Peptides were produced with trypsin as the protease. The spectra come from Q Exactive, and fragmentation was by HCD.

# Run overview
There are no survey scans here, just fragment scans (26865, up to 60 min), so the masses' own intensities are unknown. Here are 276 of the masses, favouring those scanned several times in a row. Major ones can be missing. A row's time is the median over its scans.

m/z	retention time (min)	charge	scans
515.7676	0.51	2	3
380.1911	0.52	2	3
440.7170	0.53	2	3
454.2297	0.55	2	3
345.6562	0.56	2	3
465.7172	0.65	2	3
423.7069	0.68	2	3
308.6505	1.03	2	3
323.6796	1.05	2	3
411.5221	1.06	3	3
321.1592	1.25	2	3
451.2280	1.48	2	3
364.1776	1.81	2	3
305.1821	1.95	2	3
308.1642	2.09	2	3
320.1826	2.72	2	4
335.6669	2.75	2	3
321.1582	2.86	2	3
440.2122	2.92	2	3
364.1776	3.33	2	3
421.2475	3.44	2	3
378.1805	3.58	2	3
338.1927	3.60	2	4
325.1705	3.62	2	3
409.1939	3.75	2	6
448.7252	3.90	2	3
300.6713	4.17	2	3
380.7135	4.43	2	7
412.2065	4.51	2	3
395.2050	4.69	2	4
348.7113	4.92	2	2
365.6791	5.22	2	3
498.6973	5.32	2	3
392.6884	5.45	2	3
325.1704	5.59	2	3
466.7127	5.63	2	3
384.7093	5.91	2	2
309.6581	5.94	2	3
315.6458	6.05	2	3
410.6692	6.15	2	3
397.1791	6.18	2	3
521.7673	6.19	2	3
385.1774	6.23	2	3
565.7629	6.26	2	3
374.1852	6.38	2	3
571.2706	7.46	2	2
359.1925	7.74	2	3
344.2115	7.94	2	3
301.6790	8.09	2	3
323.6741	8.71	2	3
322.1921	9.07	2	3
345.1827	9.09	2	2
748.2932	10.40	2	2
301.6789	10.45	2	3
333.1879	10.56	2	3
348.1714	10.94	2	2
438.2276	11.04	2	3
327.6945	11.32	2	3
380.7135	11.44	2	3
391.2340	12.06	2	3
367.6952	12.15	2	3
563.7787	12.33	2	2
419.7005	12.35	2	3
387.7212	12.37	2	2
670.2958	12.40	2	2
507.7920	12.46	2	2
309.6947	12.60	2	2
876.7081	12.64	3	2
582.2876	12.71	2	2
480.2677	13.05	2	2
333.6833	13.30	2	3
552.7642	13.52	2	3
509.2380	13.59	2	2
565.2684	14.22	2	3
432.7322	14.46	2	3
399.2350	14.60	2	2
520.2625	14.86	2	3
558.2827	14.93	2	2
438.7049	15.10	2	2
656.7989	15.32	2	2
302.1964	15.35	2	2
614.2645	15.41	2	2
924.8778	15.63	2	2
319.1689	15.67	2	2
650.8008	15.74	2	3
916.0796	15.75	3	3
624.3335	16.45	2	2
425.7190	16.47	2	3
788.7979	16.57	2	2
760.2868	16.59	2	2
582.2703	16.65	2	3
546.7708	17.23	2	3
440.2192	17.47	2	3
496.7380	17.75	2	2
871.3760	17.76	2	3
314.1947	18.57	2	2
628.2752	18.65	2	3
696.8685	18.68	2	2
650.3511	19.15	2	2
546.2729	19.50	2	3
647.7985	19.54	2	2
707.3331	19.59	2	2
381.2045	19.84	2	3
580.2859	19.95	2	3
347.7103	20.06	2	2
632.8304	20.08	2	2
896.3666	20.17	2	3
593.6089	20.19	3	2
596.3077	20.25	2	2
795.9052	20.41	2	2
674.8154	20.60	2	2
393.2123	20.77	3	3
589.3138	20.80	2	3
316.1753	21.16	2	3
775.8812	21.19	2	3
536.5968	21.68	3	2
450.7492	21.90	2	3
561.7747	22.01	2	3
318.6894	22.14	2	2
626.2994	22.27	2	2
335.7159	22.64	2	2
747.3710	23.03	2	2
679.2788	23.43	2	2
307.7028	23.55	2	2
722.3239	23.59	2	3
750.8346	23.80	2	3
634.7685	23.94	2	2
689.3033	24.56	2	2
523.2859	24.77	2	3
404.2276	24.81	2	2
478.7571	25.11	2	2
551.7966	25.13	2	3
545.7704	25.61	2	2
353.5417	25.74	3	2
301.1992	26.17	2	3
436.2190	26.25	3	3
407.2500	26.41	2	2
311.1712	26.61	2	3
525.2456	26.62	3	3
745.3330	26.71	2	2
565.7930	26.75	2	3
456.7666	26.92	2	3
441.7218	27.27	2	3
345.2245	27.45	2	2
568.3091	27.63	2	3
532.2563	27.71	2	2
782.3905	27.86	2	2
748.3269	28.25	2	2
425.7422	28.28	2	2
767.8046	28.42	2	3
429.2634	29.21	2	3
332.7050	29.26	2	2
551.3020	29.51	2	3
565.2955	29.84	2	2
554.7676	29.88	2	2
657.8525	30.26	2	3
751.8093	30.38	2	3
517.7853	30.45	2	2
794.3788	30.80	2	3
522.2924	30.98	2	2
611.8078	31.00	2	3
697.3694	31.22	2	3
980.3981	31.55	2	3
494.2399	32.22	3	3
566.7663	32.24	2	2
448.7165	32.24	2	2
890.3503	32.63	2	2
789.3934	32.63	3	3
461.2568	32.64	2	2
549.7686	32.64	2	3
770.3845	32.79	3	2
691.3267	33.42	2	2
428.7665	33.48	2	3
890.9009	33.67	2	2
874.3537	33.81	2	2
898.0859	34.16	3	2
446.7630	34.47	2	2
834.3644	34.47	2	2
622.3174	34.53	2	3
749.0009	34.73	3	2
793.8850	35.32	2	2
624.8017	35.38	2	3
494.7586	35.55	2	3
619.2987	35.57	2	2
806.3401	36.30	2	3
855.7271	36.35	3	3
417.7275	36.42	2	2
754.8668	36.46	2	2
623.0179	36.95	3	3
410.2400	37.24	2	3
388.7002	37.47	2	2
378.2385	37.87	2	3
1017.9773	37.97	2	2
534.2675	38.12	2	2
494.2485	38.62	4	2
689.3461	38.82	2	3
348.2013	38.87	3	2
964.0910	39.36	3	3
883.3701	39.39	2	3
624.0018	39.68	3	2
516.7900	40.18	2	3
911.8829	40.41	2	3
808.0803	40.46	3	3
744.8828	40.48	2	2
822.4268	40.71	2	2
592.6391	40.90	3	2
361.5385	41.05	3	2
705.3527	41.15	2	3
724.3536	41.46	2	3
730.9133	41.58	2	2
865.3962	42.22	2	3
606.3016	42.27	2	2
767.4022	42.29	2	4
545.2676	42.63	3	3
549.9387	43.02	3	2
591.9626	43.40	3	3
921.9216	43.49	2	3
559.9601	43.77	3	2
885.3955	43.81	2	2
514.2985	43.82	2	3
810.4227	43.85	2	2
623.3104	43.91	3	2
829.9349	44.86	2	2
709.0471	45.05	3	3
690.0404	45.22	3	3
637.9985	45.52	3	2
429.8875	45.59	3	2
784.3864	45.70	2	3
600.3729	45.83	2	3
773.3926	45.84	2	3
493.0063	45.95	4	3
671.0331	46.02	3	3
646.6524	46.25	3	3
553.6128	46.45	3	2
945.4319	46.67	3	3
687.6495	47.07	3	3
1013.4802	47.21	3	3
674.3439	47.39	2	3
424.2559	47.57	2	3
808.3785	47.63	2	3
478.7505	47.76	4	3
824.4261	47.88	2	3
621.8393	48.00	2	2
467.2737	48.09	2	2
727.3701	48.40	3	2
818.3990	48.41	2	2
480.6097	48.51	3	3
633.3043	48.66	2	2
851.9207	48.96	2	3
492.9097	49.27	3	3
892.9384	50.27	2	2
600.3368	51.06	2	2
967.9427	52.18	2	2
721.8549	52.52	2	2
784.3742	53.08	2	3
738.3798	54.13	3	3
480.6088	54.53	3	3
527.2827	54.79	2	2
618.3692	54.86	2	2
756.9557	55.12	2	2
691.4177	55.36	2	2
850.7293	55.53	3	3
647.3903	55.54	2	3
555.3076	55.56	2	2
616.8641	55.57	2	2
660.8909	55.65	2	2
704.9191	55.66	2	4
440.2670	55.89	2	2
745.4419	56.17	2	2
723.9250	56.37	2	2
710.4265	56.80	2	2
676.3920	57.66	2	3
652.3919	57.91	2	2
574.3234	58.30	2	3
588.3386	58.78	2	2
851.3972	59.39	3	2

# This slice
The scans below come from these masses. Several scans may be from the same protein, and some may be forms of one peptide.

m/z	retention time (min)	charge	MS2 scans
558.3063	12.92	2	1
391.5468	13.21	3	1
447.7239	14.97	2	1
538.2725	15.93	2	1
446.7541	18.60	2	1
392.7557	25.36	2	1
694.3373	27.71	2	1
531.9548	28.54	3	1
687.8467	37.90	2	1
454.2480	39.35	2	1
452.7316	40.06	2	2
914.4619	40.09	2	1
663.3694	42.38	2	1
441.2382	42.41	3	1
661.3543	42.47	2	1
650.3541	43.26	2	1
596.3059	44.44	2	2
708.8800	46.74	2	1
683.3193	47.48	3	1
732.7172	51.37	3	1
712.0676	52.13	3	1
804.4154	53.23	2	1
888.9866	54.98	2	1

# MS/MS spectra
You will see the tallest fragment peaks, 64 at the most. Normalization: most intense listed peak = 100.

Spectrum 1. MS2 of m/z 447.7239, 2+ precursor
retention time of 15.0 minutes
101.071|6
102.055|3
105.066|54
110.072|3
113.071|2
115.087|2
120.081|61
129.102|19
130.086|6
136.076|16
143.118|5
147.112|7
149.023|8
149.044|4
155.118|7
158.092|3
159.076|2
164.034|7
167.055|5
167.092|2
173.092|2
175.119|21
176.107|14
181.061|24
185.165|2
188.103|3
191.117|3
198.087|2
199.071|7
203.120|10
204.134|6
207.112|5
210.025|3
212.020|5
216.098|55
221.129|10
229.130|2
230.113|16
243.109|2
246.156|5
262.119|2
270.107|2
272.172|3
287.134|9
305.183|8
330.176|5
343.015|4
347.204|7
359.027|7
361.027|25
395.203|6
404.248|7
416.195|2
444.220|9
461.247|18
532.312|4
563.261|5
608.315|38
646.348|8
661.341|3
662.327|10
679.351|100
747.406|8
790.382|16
Assigned peaks: 175.119 -> y1, 246.156 -> y2, 347.204 -> y3, 461.247 -> y4, 608.315 -> y5, 679.351 -> y6, 216.098 -> b2, 287.134 -> b3, 158.092 -> y1-NH3, 229.130 -> y2-NH3, 330.176 -> y3-NH3, 444.220 -> y4-NH3, 661.341 -> y6-H2O, 662.327 -> y6-NH3, 790.382 -> y7-NH3, 395.203 -> y7-H2O(2+), 198.087 -> b2-H2O, 199.071 -> b2-NH3, 270.107 -> b3-NH3, 416.195 -> b4-H2O, 188.103 -> a2, 173.092 -> int. TA, 262.119 -> int. FN, 101.071 -> imm Q, 120.081 -> imm F
Best hit: SQAFNTAR
Conf.: secure
Apparently also in the isolation window: FTNGAVTGK, 2+, precursor 447.74. Ions: 147.112 -> y1, 204.134 -> y2, 305.183 -> y3, 404.248 -> y4, 532.312 -> y6, 646.348 -> y7

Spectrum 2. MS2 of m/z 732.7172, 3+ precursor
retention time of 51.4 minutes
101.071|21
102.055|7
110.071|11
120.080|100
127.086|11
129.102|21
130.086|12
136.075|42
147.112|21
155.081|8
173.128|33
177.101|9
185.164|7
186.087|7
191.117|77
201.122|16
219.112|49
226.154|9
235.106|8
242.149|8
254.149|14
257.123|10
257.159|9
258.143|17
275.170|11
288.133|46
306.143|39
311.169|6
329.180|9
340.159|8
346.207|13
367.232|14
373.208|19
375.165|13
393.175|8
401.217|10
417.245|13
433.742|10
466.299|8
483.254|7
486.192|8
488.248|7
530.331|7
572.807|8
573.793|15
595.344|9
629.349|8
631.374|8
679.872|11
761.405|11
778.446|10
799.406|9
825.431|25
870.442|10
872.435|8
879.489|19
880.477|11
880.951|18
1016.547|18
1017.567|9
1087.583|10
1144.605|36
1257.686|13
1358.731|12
Assigned peaks: 147.112 -> y1, 275.170 -> y2, 346.207 -> y3, 417.245 -> y4, 530.331 -> y5, 631.374 -> y6, 778.446 -> y7, 879.489 -> y8, 1016.547 -> y9, 1087.583 -> y10, 1144.605 -> y11, 572.807 -> y11(2+), 1257.686 -> y12, 629.349 -> y12(2+), 1358.731 -> y13, 679.872 -> y13(2+), 761.405 -> y14(2+), 825.431 -> y16(2+), 219.112 -> b2, 306.143 -> b3, 129.102 -> y1-H2O, 130.086 -> y1-NH3, 257.159 -> y2-H2O, 258.143 -> y2-NH3, 329.180 -> y3-NH3, 880.951 -> y17-NH3(2+), 288.133 -> b3-H2O, 401.217 -> b4-H2O, 191.117 -> a2, 173.128 -> int. SL-CO, 186.087 -> int. QG, 201.122 -> int. SL, 235.106 -> int. FS, 242.149 -> int. LQ, 257.123 -> int. QGA, 393.175 -> int. GAYT, 101.071 -> imm Q, 110.071 -> imm H, 120.080 -> imm F, 136.075 -> imm Y
Best hit: AFSLQGAYTIGAHTFTLAAQK
Conf.: secure

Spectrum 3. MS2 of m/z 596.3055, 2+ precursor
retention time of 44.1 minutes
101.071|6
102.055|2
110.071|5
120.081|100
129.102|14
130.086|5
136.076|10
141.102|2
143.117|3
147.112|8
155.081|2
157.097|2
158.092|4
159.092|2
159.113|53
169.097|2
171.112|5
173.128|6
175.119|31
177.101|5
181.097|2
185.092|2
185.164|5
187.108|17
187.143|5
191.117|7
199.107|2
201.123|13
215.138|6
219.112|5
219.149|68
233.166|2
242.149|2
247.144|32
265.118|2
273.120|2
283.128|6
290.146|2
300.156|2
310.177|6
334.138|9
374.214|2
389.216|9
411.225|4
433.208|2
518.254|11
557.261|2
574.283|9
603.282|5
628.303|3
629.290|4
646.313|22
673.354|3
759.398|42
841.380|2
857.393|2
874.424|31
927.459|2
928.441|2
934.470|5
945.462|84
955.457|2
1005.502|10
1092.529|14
Assigned peaks: 175.119 -> y1, 290.146 -> y2, 389.216 -> y3, 518.254 -> y4, 646.313 -> y5, 759.398 -> y6, 874.424 -> y7, 945.462 -> y8, 1092.529 -> y9, 247.144 -> b2, 433.208 -> b4, 158.092 -> y1-NH3, 273.120 -> y2-NH3, 628.303 -> y5-H2O, 629.290 -> y5-NH3, 857.393 -> y7-NH3, 927.459 -> y8-H2O, 928.441 -> y8-NH3, 219.149 -> a2, 191.117 -> int. FA-CO, 219.112 -> int. FA, 242.149 -> int. LQ, 300.156 -> int. ADL, 334.138 -> int. FAD, 101.071 -> imm Q, 102.055 -> imm E, 120.081 -> imm F
Best hit: VFADLQEVDR
Conf.: secure

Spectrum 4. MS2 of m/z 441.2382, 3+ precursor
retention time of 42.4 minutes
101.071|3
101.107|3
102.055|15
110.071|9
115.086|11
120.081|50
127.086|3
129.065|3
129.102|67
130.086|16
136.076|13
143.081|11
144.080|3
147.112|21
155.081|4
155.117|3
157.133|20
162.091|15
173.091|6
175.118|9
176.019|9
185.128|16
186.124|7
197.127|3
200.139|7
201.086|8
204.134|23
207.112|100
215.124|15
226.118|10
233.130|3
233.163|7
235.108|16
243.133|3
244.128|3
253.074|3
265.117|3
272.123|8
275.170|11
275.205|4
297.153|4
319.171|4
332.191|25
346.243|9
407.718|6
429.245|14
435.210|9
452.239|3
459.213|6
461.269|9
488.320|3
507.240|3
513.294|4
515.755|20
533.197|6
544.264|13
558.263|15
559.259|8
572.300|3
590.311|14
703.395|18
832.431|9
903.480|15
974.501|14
Assigned peaks: 147.112 -> y1, 275.205 -> y2, 346.243 -> y3, 461.269 -> y4, 590.311 -> y5, 703.395 -> y6, 832.431 -> y7, 903.480 -> y8, 452.239 -> y8(2+), 974.501 -> y9, 235.108 -> b2, 129.102 -> y1-H2O, 130.086 -> y1-NH3, 572.300 -> y5-H2O, 407.718 -> y7-H2O(2+), 207.112 -> a2, 272.123 -> int. AAE, 101.107 -> imm K, 102.055 -> imm E, 120.081 -> imm F
Best hit: SFIAAEIEDAKK
Conf.: secure

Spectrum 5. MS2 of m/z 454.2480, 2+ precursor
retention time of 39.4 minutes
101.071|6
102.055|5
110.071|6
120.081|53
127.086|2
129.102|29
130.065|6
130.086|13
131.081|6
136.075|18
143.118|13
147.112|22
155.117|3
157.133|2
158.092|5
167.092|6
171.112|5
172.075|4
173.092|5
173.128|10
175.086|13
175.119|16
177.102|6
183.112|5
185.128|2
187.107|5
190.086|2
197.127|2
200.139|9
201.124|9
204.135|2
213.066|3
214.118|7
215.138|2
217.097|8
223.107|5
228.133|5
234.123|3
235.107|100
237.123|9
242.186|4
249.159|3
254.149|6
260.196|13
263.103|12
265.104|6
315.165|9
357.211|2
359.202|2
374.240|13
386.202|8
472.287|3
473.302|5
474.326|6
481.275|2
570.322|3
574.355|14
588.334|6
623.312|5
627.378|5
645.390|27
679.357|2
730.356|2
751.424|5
Assigned peaks: 147.112 -> y1, 260.196 -> y2, 374.240 -> y3, 473.302 -> y4, 574.355 -> y5, 645.390 -> y6, 263.103 -> b2, 129.102 -> y1-H2O, 130.086 -> y1-NH3, 242.186 -> y2-H2O, 357.211 -> y3-NH3, 627.378 -> y6-H2O, 235.107 -> a2, 173.092 -> int. AT, 173.128 -> int. TV-CO, 183.112 -> int. TV-H2O, 200.139 -> int. NI-CO, 201.124 -> int. TV, 214.118 -> int. VN, 228.133 -> int. NI, 315.165 -> int. TVN, 386.202 -> int. ATVN, 120.081 -> imm F
Best hit: DFATVNIK
Conf.: secure

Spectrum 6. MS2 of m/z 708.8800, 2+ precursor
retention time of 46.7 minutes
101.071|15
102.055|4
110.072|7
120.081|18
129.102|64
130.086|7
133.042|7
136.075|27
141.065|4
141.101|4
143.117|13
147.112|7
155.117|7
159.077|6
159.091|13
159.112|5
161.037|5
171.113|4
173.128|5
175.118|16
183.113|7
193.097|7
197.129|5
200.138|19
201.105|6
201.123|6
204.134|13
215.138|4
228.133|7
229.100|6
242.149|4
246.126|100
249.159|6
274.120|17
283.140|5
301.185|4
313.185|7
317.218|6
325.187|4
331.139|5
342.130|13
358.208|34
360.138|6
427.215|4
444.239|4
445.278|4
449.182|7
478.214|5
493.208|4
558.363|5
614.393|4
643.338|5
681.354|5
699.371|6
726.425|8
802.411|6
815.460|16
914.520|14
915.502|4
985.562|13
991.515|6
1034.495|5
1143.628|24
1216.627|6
Assigned peaks: 147.112 -> y1, 204.134 -> y2, 317.218 -> y3, 445.278 -> y4, 558.363 -> y5, 815.460 -> y7, 914.520 -> y8, 985.562 -> y9, 1143.628 -> y11, 274.120 -> b2, 331.139 -> b3, 129.102 -> y1-H2O, 130.086 -> y1-NH3, 133.042 -> a1, 246.126 -> a2, 101.071 -> imm Q, 102.055 -> imm E
Best hit: C[Carbamidomethyl]IGTAVEQIQLGK
Conf.: secure

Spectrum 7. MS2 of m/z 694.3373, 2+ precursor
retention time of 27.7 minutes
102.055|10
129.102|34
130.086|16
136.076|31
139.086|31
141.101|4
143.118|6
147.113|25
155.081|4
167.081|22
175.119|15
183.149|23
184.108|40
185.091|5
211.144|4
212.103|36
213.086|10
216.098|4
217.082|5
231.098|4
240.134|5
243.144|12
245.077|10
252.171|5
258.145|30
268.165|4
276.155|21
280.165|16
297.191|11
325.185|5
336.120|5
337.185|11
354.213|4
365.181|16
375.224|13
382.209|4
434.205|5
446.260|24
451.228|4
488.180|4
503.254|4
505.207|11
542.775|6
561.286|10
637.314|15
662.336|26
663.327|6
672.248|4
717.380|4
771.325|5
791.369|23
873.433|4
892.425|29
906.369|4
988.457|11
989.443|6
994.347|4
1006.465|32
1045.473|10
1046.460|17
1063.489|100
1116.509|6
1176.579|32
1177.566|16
Assigned peaks: 147.113 -> y1, 276.155 -> y2, 375.224 -> y3, 446.260 -> y4, 561.286 -> y5, 662.336 -> y6, 791.369 -> y7, 892.425 -> y8, 1006.465 -> y9, 1063.489 -> y10, 1176.579 -> y11, 637.314 -> y12(2+), 212.103 -> b2, 325.185 -> b3, 382.209 -> b4, 129.102 -> y1-H2O, 130.086 -> y1-NH3, 258.145 -> y2-H2O, 988.457 -> y9-H2O, 989.443 -> y9-NH3, 1045.473 -> y10-H2O, 1046.460 -> y10-NH3, 184.108 -> a2, 297.191 -> a3, 354.213 -> a4, 183.149 -> int. PL-CO, 211.144 -> int. PL, 213.086 -> int. TE-H2O, 216.098 -> int. NT, 217.082 -> int. TD, 231.098 -> int. TE, 268.165 -> int. PLG, 102.055 -> imm E
Best hit: [Carbamidomethyl]-GPLGNTETDAVEK
Conf.: probable

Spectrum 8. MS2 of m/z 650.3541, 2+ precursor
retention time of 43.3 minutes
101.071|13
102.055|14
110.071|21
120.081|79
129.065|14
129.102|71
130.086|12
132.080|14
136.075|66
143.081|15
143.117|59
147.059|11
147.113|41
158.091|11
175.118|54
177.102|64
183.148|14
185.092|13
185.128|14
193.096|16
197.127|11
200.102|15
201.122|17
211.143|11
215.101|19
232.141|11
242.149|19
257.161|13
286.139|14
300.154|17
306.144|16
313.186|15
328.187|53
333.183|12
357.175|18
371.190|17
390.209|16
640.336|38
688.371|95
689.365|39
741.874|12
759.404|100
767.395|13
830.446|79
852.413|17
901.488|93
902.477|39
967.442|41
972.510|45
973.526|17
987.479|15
Assigned peaks: 175.118 -> y1, 390.209 -> y3, 688.371 -> y6, 759.404 -> y7, 830.446 -> y8, 901.488 -> y9, 972.510 -> y10, 215.101 -> b2, 328.187 -> b3, 158.091 -> y1-NH3, 200.102 -> int. AAG, 242.149 -> int. AGL, 300.154 -> int. DLA, 313.186 -> int. AAGL, 371.190 -> int. DLAA, 101.071 -> imm Q
Best hit: VDLAAAAGLQTNR
Conf.: secure

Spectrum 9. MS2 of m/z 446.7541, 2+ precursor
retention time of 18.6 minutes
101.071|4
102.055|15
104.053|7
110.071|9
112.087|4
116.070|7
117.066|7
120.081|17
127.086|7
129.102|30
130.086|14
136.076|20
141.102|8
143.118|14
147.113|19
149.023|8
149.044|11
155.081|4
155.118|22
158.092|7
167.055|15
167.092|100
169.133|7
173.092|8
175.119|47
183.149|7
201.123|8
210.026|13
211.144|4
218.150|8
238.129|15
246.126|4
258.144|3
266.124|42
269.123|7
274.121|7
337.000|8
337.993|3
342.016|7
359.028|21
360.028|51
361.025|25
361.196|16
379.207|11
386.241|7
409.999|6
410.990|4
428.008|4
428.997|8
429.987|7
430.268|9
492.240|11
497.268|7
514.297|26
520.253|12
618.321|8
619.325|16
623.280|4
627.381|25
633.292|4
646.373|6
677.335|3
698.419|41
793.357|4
Assigned peaks: 175.119 -> y1, 514.297 -> y4, 627.381 -> y5, 698.419 -> y6, 266.124 -> b2, 379.207 -> b3, 158.092 -> y1-NH3, 497.268 -> y4-NH3, 361.196 -> b3-H2O, 167.092 -> a1, 238.129 -> a2, 102.055 -> imm E, 110.071 -> imm H, 112.087 -> imm R-NH3
Best hit: H[Carbamidomethyl]AIPIER
Conf.: favoured
Other contenders: [Carbamidomethyl]-HAIPIER - outside chance

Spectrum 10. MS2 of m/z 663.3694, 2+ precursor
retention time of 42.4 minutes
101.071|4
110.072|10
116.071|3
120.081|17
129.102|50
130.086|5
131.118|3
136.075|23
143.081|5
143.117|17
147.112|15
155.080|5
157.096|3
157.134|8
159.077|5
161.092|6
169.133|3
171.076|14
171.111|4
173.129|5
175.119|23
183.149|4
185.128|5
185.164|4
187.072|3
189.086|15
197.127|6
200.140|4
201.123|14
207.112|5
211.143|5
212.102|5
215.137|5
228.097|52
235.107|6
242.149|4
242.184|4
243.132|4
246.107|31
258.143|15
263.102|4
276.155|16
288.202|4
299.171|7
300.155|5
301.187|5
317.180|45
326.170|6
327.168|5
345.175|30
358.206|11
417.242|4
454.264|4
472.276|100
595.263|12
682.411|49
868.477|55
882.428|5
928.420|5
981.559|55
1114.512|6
Assigned peaks: 147.112 -> y1, 276.155 -> y2, 472.276 -> y4, 682.411 -> y6, 868.477 -> y8, 981.559 -> y9, 189.086 -> b2, 246.107 -> b3, 345.175 -> b4, 129.102 -> y1-H2O, 130.086 -> y1-NH3, 258.143 -> y2-H2O, 454.264 -> y4-H2O, 171.076 -> b2-H2O, 228.097 -> b3-H2O, 327.168 -> b4-H2O, 161.092 -> a2, 317.180 -> a4, 143.117 -> int. IG-CO, 157.096 -> int. GV, 159.077 -> int. TG, 169.133 -> int. PV-CO, 171.111 -> int. IG, 183.149 -> int. PL-CO, 187.072 -> int. GE, 197.127 -> int. PV, 211.143 -> int. PL, 300.155 -> int. IGE, 326.170 -> int. PVE
Best hit: STGVIGEPLPVEK
Conf.: secure

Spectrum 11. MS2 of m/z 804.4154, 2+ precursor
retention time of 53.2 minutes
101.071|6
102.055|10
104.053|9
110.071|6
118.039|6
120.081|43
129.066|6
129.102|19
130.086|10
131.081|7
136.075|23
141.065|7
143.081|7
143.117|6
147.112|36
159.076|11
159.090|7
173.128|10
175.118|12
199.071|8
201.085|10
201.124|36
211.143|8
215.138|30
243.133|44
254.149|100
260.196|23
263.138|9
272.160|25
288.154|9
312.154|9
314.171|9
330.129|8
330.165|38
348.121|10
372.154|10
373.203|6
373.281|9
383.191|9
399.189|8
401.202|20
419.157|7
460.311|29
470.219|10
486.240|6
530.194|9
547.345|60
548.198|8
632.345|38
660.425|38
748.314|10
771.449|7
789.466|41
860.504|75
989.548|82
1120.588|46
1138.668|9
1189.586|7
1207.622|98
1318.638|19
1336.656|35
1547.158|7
Assigned peaks: 147.112 -> y1, 260.196 -> y2, 373.281 -> y3, 460.311 -> y4, 547.345 -> y5, 660.425 -> y6, 789.466 -> y7, 860.504 -> y8, 989.548 -> y9, 1120.588 -> y10, 1207.622 -> y11, 1336.656 -> y12, 159.076 -> b2, 272.160 -> b3, 401.202 -> b4, 748.314 -> b7, 129.102 -> y1-H2O, 130.086 -> y1-NH3, 771.449 -> y7-H2O, 1318.638 -> y12-H2O, 141.065 -> b2-H2O, 254.149 -> b3-H2O, 383.191 -> b4-H2O, 470.219 -> b5-H2O, 131.081 -> a2, 173.128 -> int. SL-CO, 201.085 -> int. EA, 201.124 -> int. SL, 215.138 -> int. LE-CO, 243.133 -> int. LE, 288.154 -> int. ISS, 312.154 -> int. SLE-H2O, 314.171 -> int. AEI, 330.129 -> int. EAE, 330.165 -> int. SLE, 348.121 -> int. ESM, 419.157 -> int. SMEA, 102.055 -> imm E, 104.053 -> imm M
Best hit: ASLESMEAEISSLLK
Conf.: secure

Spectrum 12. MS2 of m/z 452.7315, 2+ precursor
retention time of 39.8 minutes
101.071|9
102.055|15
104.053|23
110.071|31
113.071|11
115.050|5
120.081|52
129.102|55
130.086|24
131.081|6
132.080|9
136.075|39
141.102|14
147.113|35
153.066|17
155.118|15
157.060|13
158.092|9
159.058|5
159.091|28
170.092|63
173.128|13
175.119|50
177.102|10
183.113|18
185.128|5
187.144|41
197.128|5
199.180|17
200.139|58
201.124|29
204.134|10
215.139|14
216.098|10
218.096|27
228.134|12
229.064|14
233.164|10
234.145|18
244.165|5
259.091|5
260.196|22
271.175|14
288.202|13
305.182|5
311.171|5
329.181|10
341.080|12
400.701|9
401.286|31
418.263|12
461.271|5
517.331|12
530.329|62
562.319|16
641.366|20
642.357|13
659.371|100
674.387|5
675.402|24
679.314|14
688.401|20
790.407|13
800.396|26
Assigned peaks: 175.119 -> y1, 288.202 -> y2, 401.286 -> y3, 530.329 -> y4, 659.371 -> y5, 790.407 -> y6, 158.092 -> y1-NH3, 271.175 -> y2-NH3, 641.366 -> y5-H2O, 229.064 -> b2-NH3, 218.096 -> a2, 102.055 -> imm E, 104.053 -> imm M
Best hit: NMEELIR
Conf.: secure

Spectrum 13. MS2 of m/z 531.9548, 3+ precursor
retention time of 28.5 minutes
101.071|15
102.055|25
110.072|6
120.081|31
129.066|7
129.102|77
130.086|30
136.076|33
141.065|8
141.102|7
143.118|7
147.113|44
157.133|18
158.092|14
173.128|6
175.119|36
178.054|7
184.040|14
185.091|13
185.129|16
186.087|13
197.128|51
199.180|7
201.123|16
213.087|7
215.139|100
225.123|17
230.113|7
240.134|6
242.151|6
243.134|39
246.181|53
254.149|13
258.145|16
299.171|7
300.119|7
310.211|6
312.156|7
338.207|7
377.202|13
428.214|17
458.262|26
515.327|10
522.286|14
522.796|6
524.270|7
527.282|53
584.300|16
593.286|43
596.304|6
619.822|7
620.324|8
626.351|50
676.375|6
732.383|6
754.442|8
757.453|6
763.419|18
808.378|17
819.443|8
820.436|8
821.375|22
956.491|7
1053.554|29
Assigned peaks: 147.113 -> y1, 246.181 -> y2, 458.262 -> y4, 626.351 -> y6, 754.442 -> y7, 1053.554 -> y10, 527.282 -> y10(2+), 584.300 -> y11(2+), 619.822 -> y12(2+), 243.134 -> b2, 129.102 -> y1-H2O, 130.086 -> y1-NH3, 225.123 -> b2-H2O, 338.207 -> b3-H2O, 524.270 -> b5-NH3, 102.055 -> a1, 215.139 -> a2, 157.133 -> int. IA-CO, 158.092 -> int. AN-CO, 185.091 -> int. PS, 185.129 -> int. IA, 186.087 -> int. AN, 213.087 -> int. PD, 299.171 -> int. IAN, 300.119 -> int. PSD, 312.156 -> int. PDV, 428.214 -> int. PSDK, 596.304 -> int. PSDKPA, 620.324 -> y12(2+) isotope
Best hit: ELIANPSDKPAPDVK
Conf.: secure

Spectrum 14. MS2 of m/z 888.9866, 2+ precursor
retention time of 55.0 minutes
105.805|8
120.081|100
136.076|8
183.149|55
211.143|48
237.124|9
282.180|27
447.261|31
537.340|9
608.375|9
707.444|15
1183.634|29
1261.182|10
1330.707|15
Assigned peaks: 237.124 -> y2, 447.261 -> y4, 537.340 -> b6, 608.375 -> b7, 707.444 -> b8, 1183.634 -> b13, 1330.707 -> b14, 183.149 -> int. PL-CO, 211.143 -> int. PL, 282.180 -> int. PLA, 120.081 -> imm F
Best hit: IGLGPVAVFGASNFPLAF
Conf.: probable

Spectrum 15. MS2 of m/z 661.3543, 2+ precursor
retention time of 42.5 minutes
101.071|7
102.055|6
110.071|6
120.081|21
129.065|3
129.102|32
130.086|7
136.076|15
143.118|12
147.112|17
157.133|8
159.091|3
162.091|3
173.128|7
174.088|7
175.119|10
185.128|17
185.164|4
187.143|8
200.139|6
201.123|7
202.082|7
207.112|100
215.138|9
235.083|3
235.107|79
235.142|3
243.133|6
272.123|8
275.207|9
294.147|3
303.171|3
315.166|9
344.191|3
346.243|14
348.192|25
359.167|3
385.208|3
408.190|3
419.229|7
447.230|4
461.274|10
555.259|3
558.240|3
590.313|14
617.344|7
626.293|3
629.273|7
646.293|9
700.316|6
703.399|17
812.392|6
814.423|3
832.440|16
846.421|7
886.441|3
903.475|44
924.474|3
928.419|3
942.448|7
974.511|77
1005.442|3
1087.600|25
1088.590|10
Same neutral mass as scan 4, at another charge and at about the same time. Recurring here: scan 4's y2, y3, y4, y5, y6, y7, y8 and y9.
Assigned peaks: 147.112 -> y1, 275.207 -> y2, 346.243 -> y3, 461.274 -> y4, 590.313 -> y5, 703.399 -> y6, 832.440 -> y7, 903.475 -> y8, 974.511 -> y9, 1087.600 -> y10, 235.107 -> b2, 348.192 -> b3, 419.229 -> b4, 129.102 -> y1-H2O, 130.086 -> y1-NH3, 814.423 -> y7-H2O, 886.441 -> y8-NH3, 207.112 -> a2, 157.133 -> int. IA-CO, 185.128 -> int. IA, 200.139 -> int. AK, 215.138 -> int. EI-CO, 243.133 -> int. EI, 272.123 -> int. AAE, 385.208 -> int. IAAE, 102.055 -> imm E, 120.081 -> imm F
Best hit: SFIAAEIEDAKK
Conf.: secure
Apparently also in the isolation window: NSLESYAFNM[Oxidation]K, 2+, precursor 660.30. Ions: 202.082 -> b2, 294.147 -> y2, 315.166 -> b3, 408.190 -> y3, 555.259 -> y4, 626.293 -> y5

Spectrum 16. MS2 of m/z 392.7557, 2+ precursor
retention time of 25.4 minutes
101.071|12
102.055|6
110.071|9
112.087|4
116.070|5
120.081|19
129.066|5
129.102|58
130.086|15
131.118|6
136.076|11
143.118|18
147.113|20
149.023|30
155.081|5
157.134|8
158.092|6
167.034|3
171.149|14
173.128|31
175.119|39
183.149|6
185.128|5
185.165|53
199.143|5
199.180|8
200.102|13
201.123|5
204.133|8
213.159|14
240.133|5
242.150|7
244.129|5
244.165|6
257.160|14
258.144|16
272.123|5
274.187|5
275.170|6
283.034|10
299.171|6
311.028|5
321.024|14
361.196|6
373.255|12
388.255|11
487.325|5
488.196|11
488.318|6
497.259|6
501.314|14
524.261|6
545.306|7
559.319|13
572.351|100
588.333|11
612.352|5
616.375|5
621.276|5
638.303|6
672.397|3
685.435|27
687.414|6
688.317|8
Assigned peaks: 175.119 -> y1, 274.187 -> y2, 373.255 -> y3, 501.314 -> y4, 572.351 -> y5, 685.435 -> y6, 213.159 -> b2, 158.092 -> y1-NH3, 257.160 -> y2-NH3, 185.165 -> a2, 299.171 -> int. AQV, 101.071 -> imm Q, 112.087 -> imm R-NH3
Best hit: VLAQVVR
Conf.: secure

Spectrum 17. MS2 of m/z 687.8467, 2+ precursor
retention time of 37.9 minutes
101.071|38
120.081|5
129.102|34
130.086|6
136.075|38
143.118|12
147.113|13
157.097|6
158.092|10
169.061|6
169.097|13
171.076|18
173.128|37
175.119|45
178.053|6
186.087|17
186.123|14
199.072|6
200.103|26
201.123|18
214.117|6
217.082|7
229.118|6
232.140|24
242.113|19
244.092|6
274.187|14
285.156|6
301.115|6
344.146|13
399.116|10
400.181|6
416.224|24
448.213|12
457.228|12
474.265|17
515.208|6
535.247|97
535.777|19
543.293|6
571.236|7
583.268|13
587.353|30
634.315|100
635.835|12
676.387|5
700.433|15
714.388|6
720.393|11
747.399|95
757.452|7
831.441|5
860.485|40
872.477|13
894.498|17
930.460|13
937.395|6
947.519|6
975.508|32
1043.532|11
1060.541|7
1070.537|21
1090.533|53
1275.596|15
Assigned peaks: 175.119 -> y1, 416.224 -> y4, 714.388 -> y7, 930.460 -> y9, 1043.532 -> y10, 200.103 -> b2, 158.092 -> y1-NH3, 457.228 -> y9-NH3(2+), 101.071 -> imm Q
Best hit: AQMLTDNAIPGSR at M+1
Conf.: favoured

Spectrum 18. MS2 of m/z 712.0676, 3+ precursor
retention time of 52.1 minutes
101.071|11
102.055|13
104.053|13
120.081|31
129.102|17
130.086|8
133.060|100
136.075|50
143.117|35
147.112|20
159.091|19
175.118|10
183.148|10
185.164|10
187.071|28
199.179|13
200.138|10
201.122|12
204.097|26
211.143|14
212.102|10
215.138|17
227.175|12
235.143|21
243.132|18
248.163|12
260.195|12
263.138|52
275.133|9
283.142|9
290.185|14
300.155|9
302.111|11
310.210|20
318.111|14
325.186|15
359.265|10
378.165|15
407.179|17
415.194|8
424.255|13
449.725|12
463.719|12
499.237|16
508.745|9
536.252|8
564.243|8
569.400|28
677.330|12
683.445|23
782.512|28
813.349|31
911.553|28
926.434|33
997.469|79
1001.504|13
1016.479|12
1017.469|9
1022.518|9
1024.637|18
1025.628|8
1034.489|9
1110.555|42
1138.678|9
Assigned peaks: 147.112 -> y1, 260.195 -> y2, 359.265 -> y3, 569.400 -> y5, 683.445 -> y6, 782.512 -> y7, 911.553 -> y8, 1024.637 -> y9, 813.349 -> b6, 407.179 -> b6(2+), 926.434 -> b7, 463.719 -> b7(2+), 997.469 -> b8, 499.237 -> b8(2+), 1110.555 -> b9, 129.102 -> y1-H2O, 130.086 -> y1-NH3, 143.117 -> a1, 290.185 -> a2, 300.155 -> int. DLA, 310.210 -> int. PLV, 325.186 -> int. NPL, 424.255 -> int. VNPL, 101.071 -> imm Q, 102.055 -> imm E, 120.081 -> imm F
Best hit: [Carbamidomethyl]-LFQDHDLALLEVNPLVIK
Conf.: uncertain
Other contenders: LFQDH[Carbamidomethyl]DLALLEVNPLVIK - outside chance

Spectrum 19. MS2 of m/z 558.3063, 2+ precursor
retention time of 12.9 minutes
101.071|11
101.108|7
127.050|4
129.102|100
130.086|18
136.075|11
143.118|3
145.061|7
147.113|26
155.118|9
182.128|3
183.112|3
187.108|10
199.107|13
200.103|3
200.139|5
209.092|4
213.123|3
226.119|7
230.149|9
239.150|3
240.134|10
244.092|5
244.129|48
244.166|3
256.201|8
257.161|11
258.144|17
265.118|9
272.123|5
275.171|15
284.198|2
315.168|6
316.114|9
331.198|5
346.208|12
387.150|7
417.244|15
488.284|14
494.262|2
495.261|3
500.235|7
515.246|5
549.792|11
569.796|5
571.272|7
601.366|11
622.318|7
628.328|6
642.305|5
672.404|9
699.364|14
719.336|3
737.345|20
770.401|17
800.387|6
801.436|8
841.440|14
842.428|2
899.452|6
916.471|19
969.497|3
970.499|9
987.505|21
Assigned peaks: 147.113 -> y1, 275.171 -> y2, 346.208 -> y3, 417.244 -> y4, 488.284 -> y5, 601.366 -> y6, 672.404 -> y7, 801.436 -> y8, 916.471 -> y9, 987.505 -> y10, 494.262 -> y10(2+), 200.139 -> b2, 315.168 -> b3, 515.246 -> b5, 628.328 -> b6, 699.364 -> b7, 770.401 -> b8, 841.440 -> b9, 969.497 -> b10, 129.102 -> y1-H2O, 130.086 -> y1-NH3, 257.161 -> y2-H2O, 258.144 -> y2-NH3, 899.452 -> y9-NH3, 182.128 -> b2-H2O, 183.112 -> b2-NH3, 101.108 -> a1, 549.792 -> parent-NH3(2+), 200.103 -> int. AQ, 316.114 -> int. ADE, 387.150 -> int. ADEA, 101.071 -> imm Q
Best hit: KADEALAAAQK
Conf.: secure

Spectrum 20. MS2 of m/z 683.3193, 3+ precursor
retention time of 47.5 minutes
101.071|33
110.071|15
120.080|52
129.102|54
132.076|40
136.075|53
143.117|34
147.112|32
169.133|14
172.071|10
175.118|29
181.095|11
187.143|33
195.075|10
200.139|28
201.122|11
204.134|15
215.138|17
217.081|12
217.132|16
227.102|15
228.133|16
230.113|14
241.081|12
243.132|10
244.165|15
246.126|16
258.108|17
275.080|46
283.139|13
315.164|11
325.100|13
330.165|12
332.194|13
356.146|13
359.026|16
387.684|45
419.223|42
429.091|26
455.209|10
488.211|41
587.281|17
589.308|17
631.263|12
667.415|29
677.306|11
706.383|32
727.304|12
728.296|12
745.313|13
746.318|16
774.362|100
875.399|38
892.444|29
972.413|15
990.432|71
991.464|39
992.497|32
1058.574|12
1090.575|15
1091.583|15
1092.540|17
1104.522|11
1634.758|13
Assigned peaks: 147.112 -> y1, 204.134 -> y2, 332.194 -> y3, 419.223 -> y4, 677.306 -> y6, 774.362 -> y7, 387.684 -> y7(2+), 875.399 -> y8, 990.432 -> y9, 258.108 -> b2, 631.263 -> b5, 745.313 -> b6, 129.102 -> y1-H2O, 315.164 -> y3-NH3, 972.413 -> y9-H2O, 241.081 -> b2-NH3, 727.304 -> b6-H2O, 101.071 -> a1, 230.113 -> a2, 330.165 -> int. TID, 356.146 -> int. PEE, 488.211 -> int. PFEN, 587.281 -> int. PFENV, 120.080 -> imm F
Best hit: QEPFENVTIDTPEESQGK
Conf.: secure

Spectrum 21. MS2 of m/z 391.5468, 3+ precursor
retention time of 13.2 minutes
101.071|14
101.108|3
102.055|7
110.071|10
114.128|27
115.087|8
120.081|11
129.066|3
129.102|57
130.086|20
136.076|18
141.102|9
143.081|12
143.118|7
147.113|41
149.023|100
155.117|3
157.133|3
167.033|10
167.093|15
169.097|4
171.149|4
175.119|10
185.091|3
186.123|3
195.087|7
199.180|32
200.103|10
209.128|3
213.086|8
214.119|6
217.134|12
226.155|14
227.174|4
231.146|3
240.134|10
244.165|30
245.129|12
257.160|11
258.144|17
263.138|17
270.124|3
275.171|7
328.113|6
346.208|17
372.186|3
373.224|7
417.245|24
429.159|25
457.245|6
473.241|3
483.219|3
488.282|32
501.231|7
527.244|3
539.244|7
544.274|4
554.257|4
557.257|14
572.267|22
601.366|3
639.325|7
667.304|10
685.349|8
Against scan 19, the neutral mass is about 57.02 Da heavier. Shared peaks include that scan's y1, y2, y3, y4, y5 and y6. Shifted by that mass: that scan's b2 to 257.160, b3 to 372.186, b5 to 572.267, b6 to 685.349.
Assigned peaks: 147.113 -> y1, 275.171 -> y2, 346.208 -> y3, 417.245 -> y4, 209.128 -> y4(2+), 488.282 -> y5, 601.366 -> y6, 186.123 -> b1, 257.160 -> b2, 372.186 -> b3, 501.231 -> b4, 572.267 -> b5, 685.349 -> b6, 129.102 -> y1-H2O, 130.086 -> y1-NH3, 258.144 -> y2-NH3, 240.134 -> b2-NH3, 120.081 -> b2-H2O(2+), 483.219 -> b4-H2O, 554.257 -> b5-H2O, 544.274 -> a5, 214.119 -> int. AAA, 101.071 -> imm Q, 101.108 -> imm K, 102.055 -> imm E
Best hit: [Carbamidomethyl]-KADEALAAAQK
Conf.: probable

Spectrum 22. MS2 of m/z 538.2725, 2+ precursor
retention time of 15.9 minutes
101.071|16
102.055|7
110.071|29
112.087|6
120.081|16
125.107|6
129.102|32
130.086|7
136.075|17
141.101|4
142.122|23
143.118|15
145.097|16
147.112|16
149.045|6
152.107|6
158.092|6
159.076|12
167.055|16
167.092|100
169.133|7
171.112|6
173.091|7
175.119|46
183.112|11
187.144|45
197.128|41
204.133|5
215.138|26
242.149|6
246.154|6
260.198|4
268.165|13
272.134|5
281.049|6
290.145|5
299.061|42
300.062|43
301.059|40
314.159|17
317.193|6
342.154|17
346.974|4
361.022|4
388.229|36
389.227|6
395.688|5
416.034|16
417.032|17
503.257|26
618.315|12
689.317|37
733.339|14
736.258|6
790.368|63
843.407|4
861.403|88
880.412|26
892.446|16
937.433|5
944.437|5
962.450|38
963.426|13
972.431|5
Assigned peaks: 175.119 -> y1, 246.154 -> y2, 317.193 -> y3, 388.229 -> y4, 503.257 -> y5, 689.317 -> y6, 790.368 -> y7, 395.688 -> y7(2+), 861.403 -> y8, 962.450 -> y9, 215.138 -> b2, 158.092 -> y1-NH3, 944.437 -> y9-H2O, 197.128 -> b2-H2O, 268.165 -> b3-H2O, 187.144 -> a2, 145.097 -> int. TA-CO, 173.091 -> int. TA, 112.087 -> imm R-NH3
Best hit: LTATE[Carbamidomethyl]DAAAR
Conf.: favoured

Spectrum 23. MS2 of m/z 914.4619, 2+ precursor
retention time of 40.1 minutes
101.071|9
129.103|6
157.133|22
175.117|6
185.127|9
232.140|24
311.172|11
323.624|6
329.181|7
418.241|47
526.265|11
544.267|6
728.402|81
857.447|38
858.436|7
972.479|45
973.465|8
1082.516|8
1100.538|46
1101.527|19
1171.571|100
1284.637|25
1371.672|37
Assigned peaks: 175.117 -> y1, 232.140 -> y2, 418.241 -> y4, 857.447 -> y8, 972.479 -> y9, 1171.571 -> y11, 1284.637 -> y12, 1371.672 -> y13, 185.127 -> b2, 329.181 -> b4, 544.267 -> b6, 728.402 -> b8, 1100.538 -> b11, 311.172 -> b4-H2O, 526.265 -> b6-H2O, 1082.516 -> b11-H2O, 157.133 -> a2, 101.071 -> imm Q
Best hit: AIGSQSLAQDEPNVSVGR
Conf.: secure

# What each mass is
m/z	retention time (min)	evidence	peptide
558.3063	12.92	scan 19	KADEALAAAQK
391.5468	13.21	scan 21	[Carbamidomethyl]-KADEALAAAQK
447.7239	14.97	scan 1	SQAFNTAR
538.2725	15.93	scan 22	LTATE[Carbamidomethyl]DAAAR (uncertain)
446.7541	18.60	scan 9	H[Carbamidomethyl]AIPIER (site uncertain)
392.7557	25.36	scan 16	VLAQVVR
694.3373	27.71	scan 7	[Carbamidomethyl]-GPLGNTETDAVEK
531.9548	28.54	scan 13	ELIANPSDKPAPDVK
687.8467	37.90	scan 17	AQMLTDNAIPGSR at M+1 (uncertain)
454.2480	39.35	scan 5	DFATVNIK
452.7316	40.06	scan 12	NMEELIR
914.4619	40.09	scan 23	AIGSQSLAQDEPNVSVGR
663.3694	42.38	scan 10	STGVIGEPLPVEK
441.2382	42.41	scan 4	SFIAAEIEDAKK
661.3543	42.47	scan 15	SFIAAEIEDAKK
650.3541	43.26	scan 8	VDLAAAAGLQTNR
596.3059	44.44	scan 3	VFADLQEVDR
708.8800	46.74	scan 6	C[Carbamidomethyl]IGTAVEQIQLGK
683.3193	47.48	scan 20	QEPFENVTIDTPEESQGK
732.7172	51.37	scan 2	AFSLQGAYTIGAHTFTLAAQK
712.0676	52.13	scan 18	[Carbamidomethyl]-LFQDHDLALLEVNPLVIK (only a guess)
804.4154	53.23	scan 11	ASLESMEAEISSLLK
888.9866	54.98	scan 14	IGLGPVAVFGASNFPLAF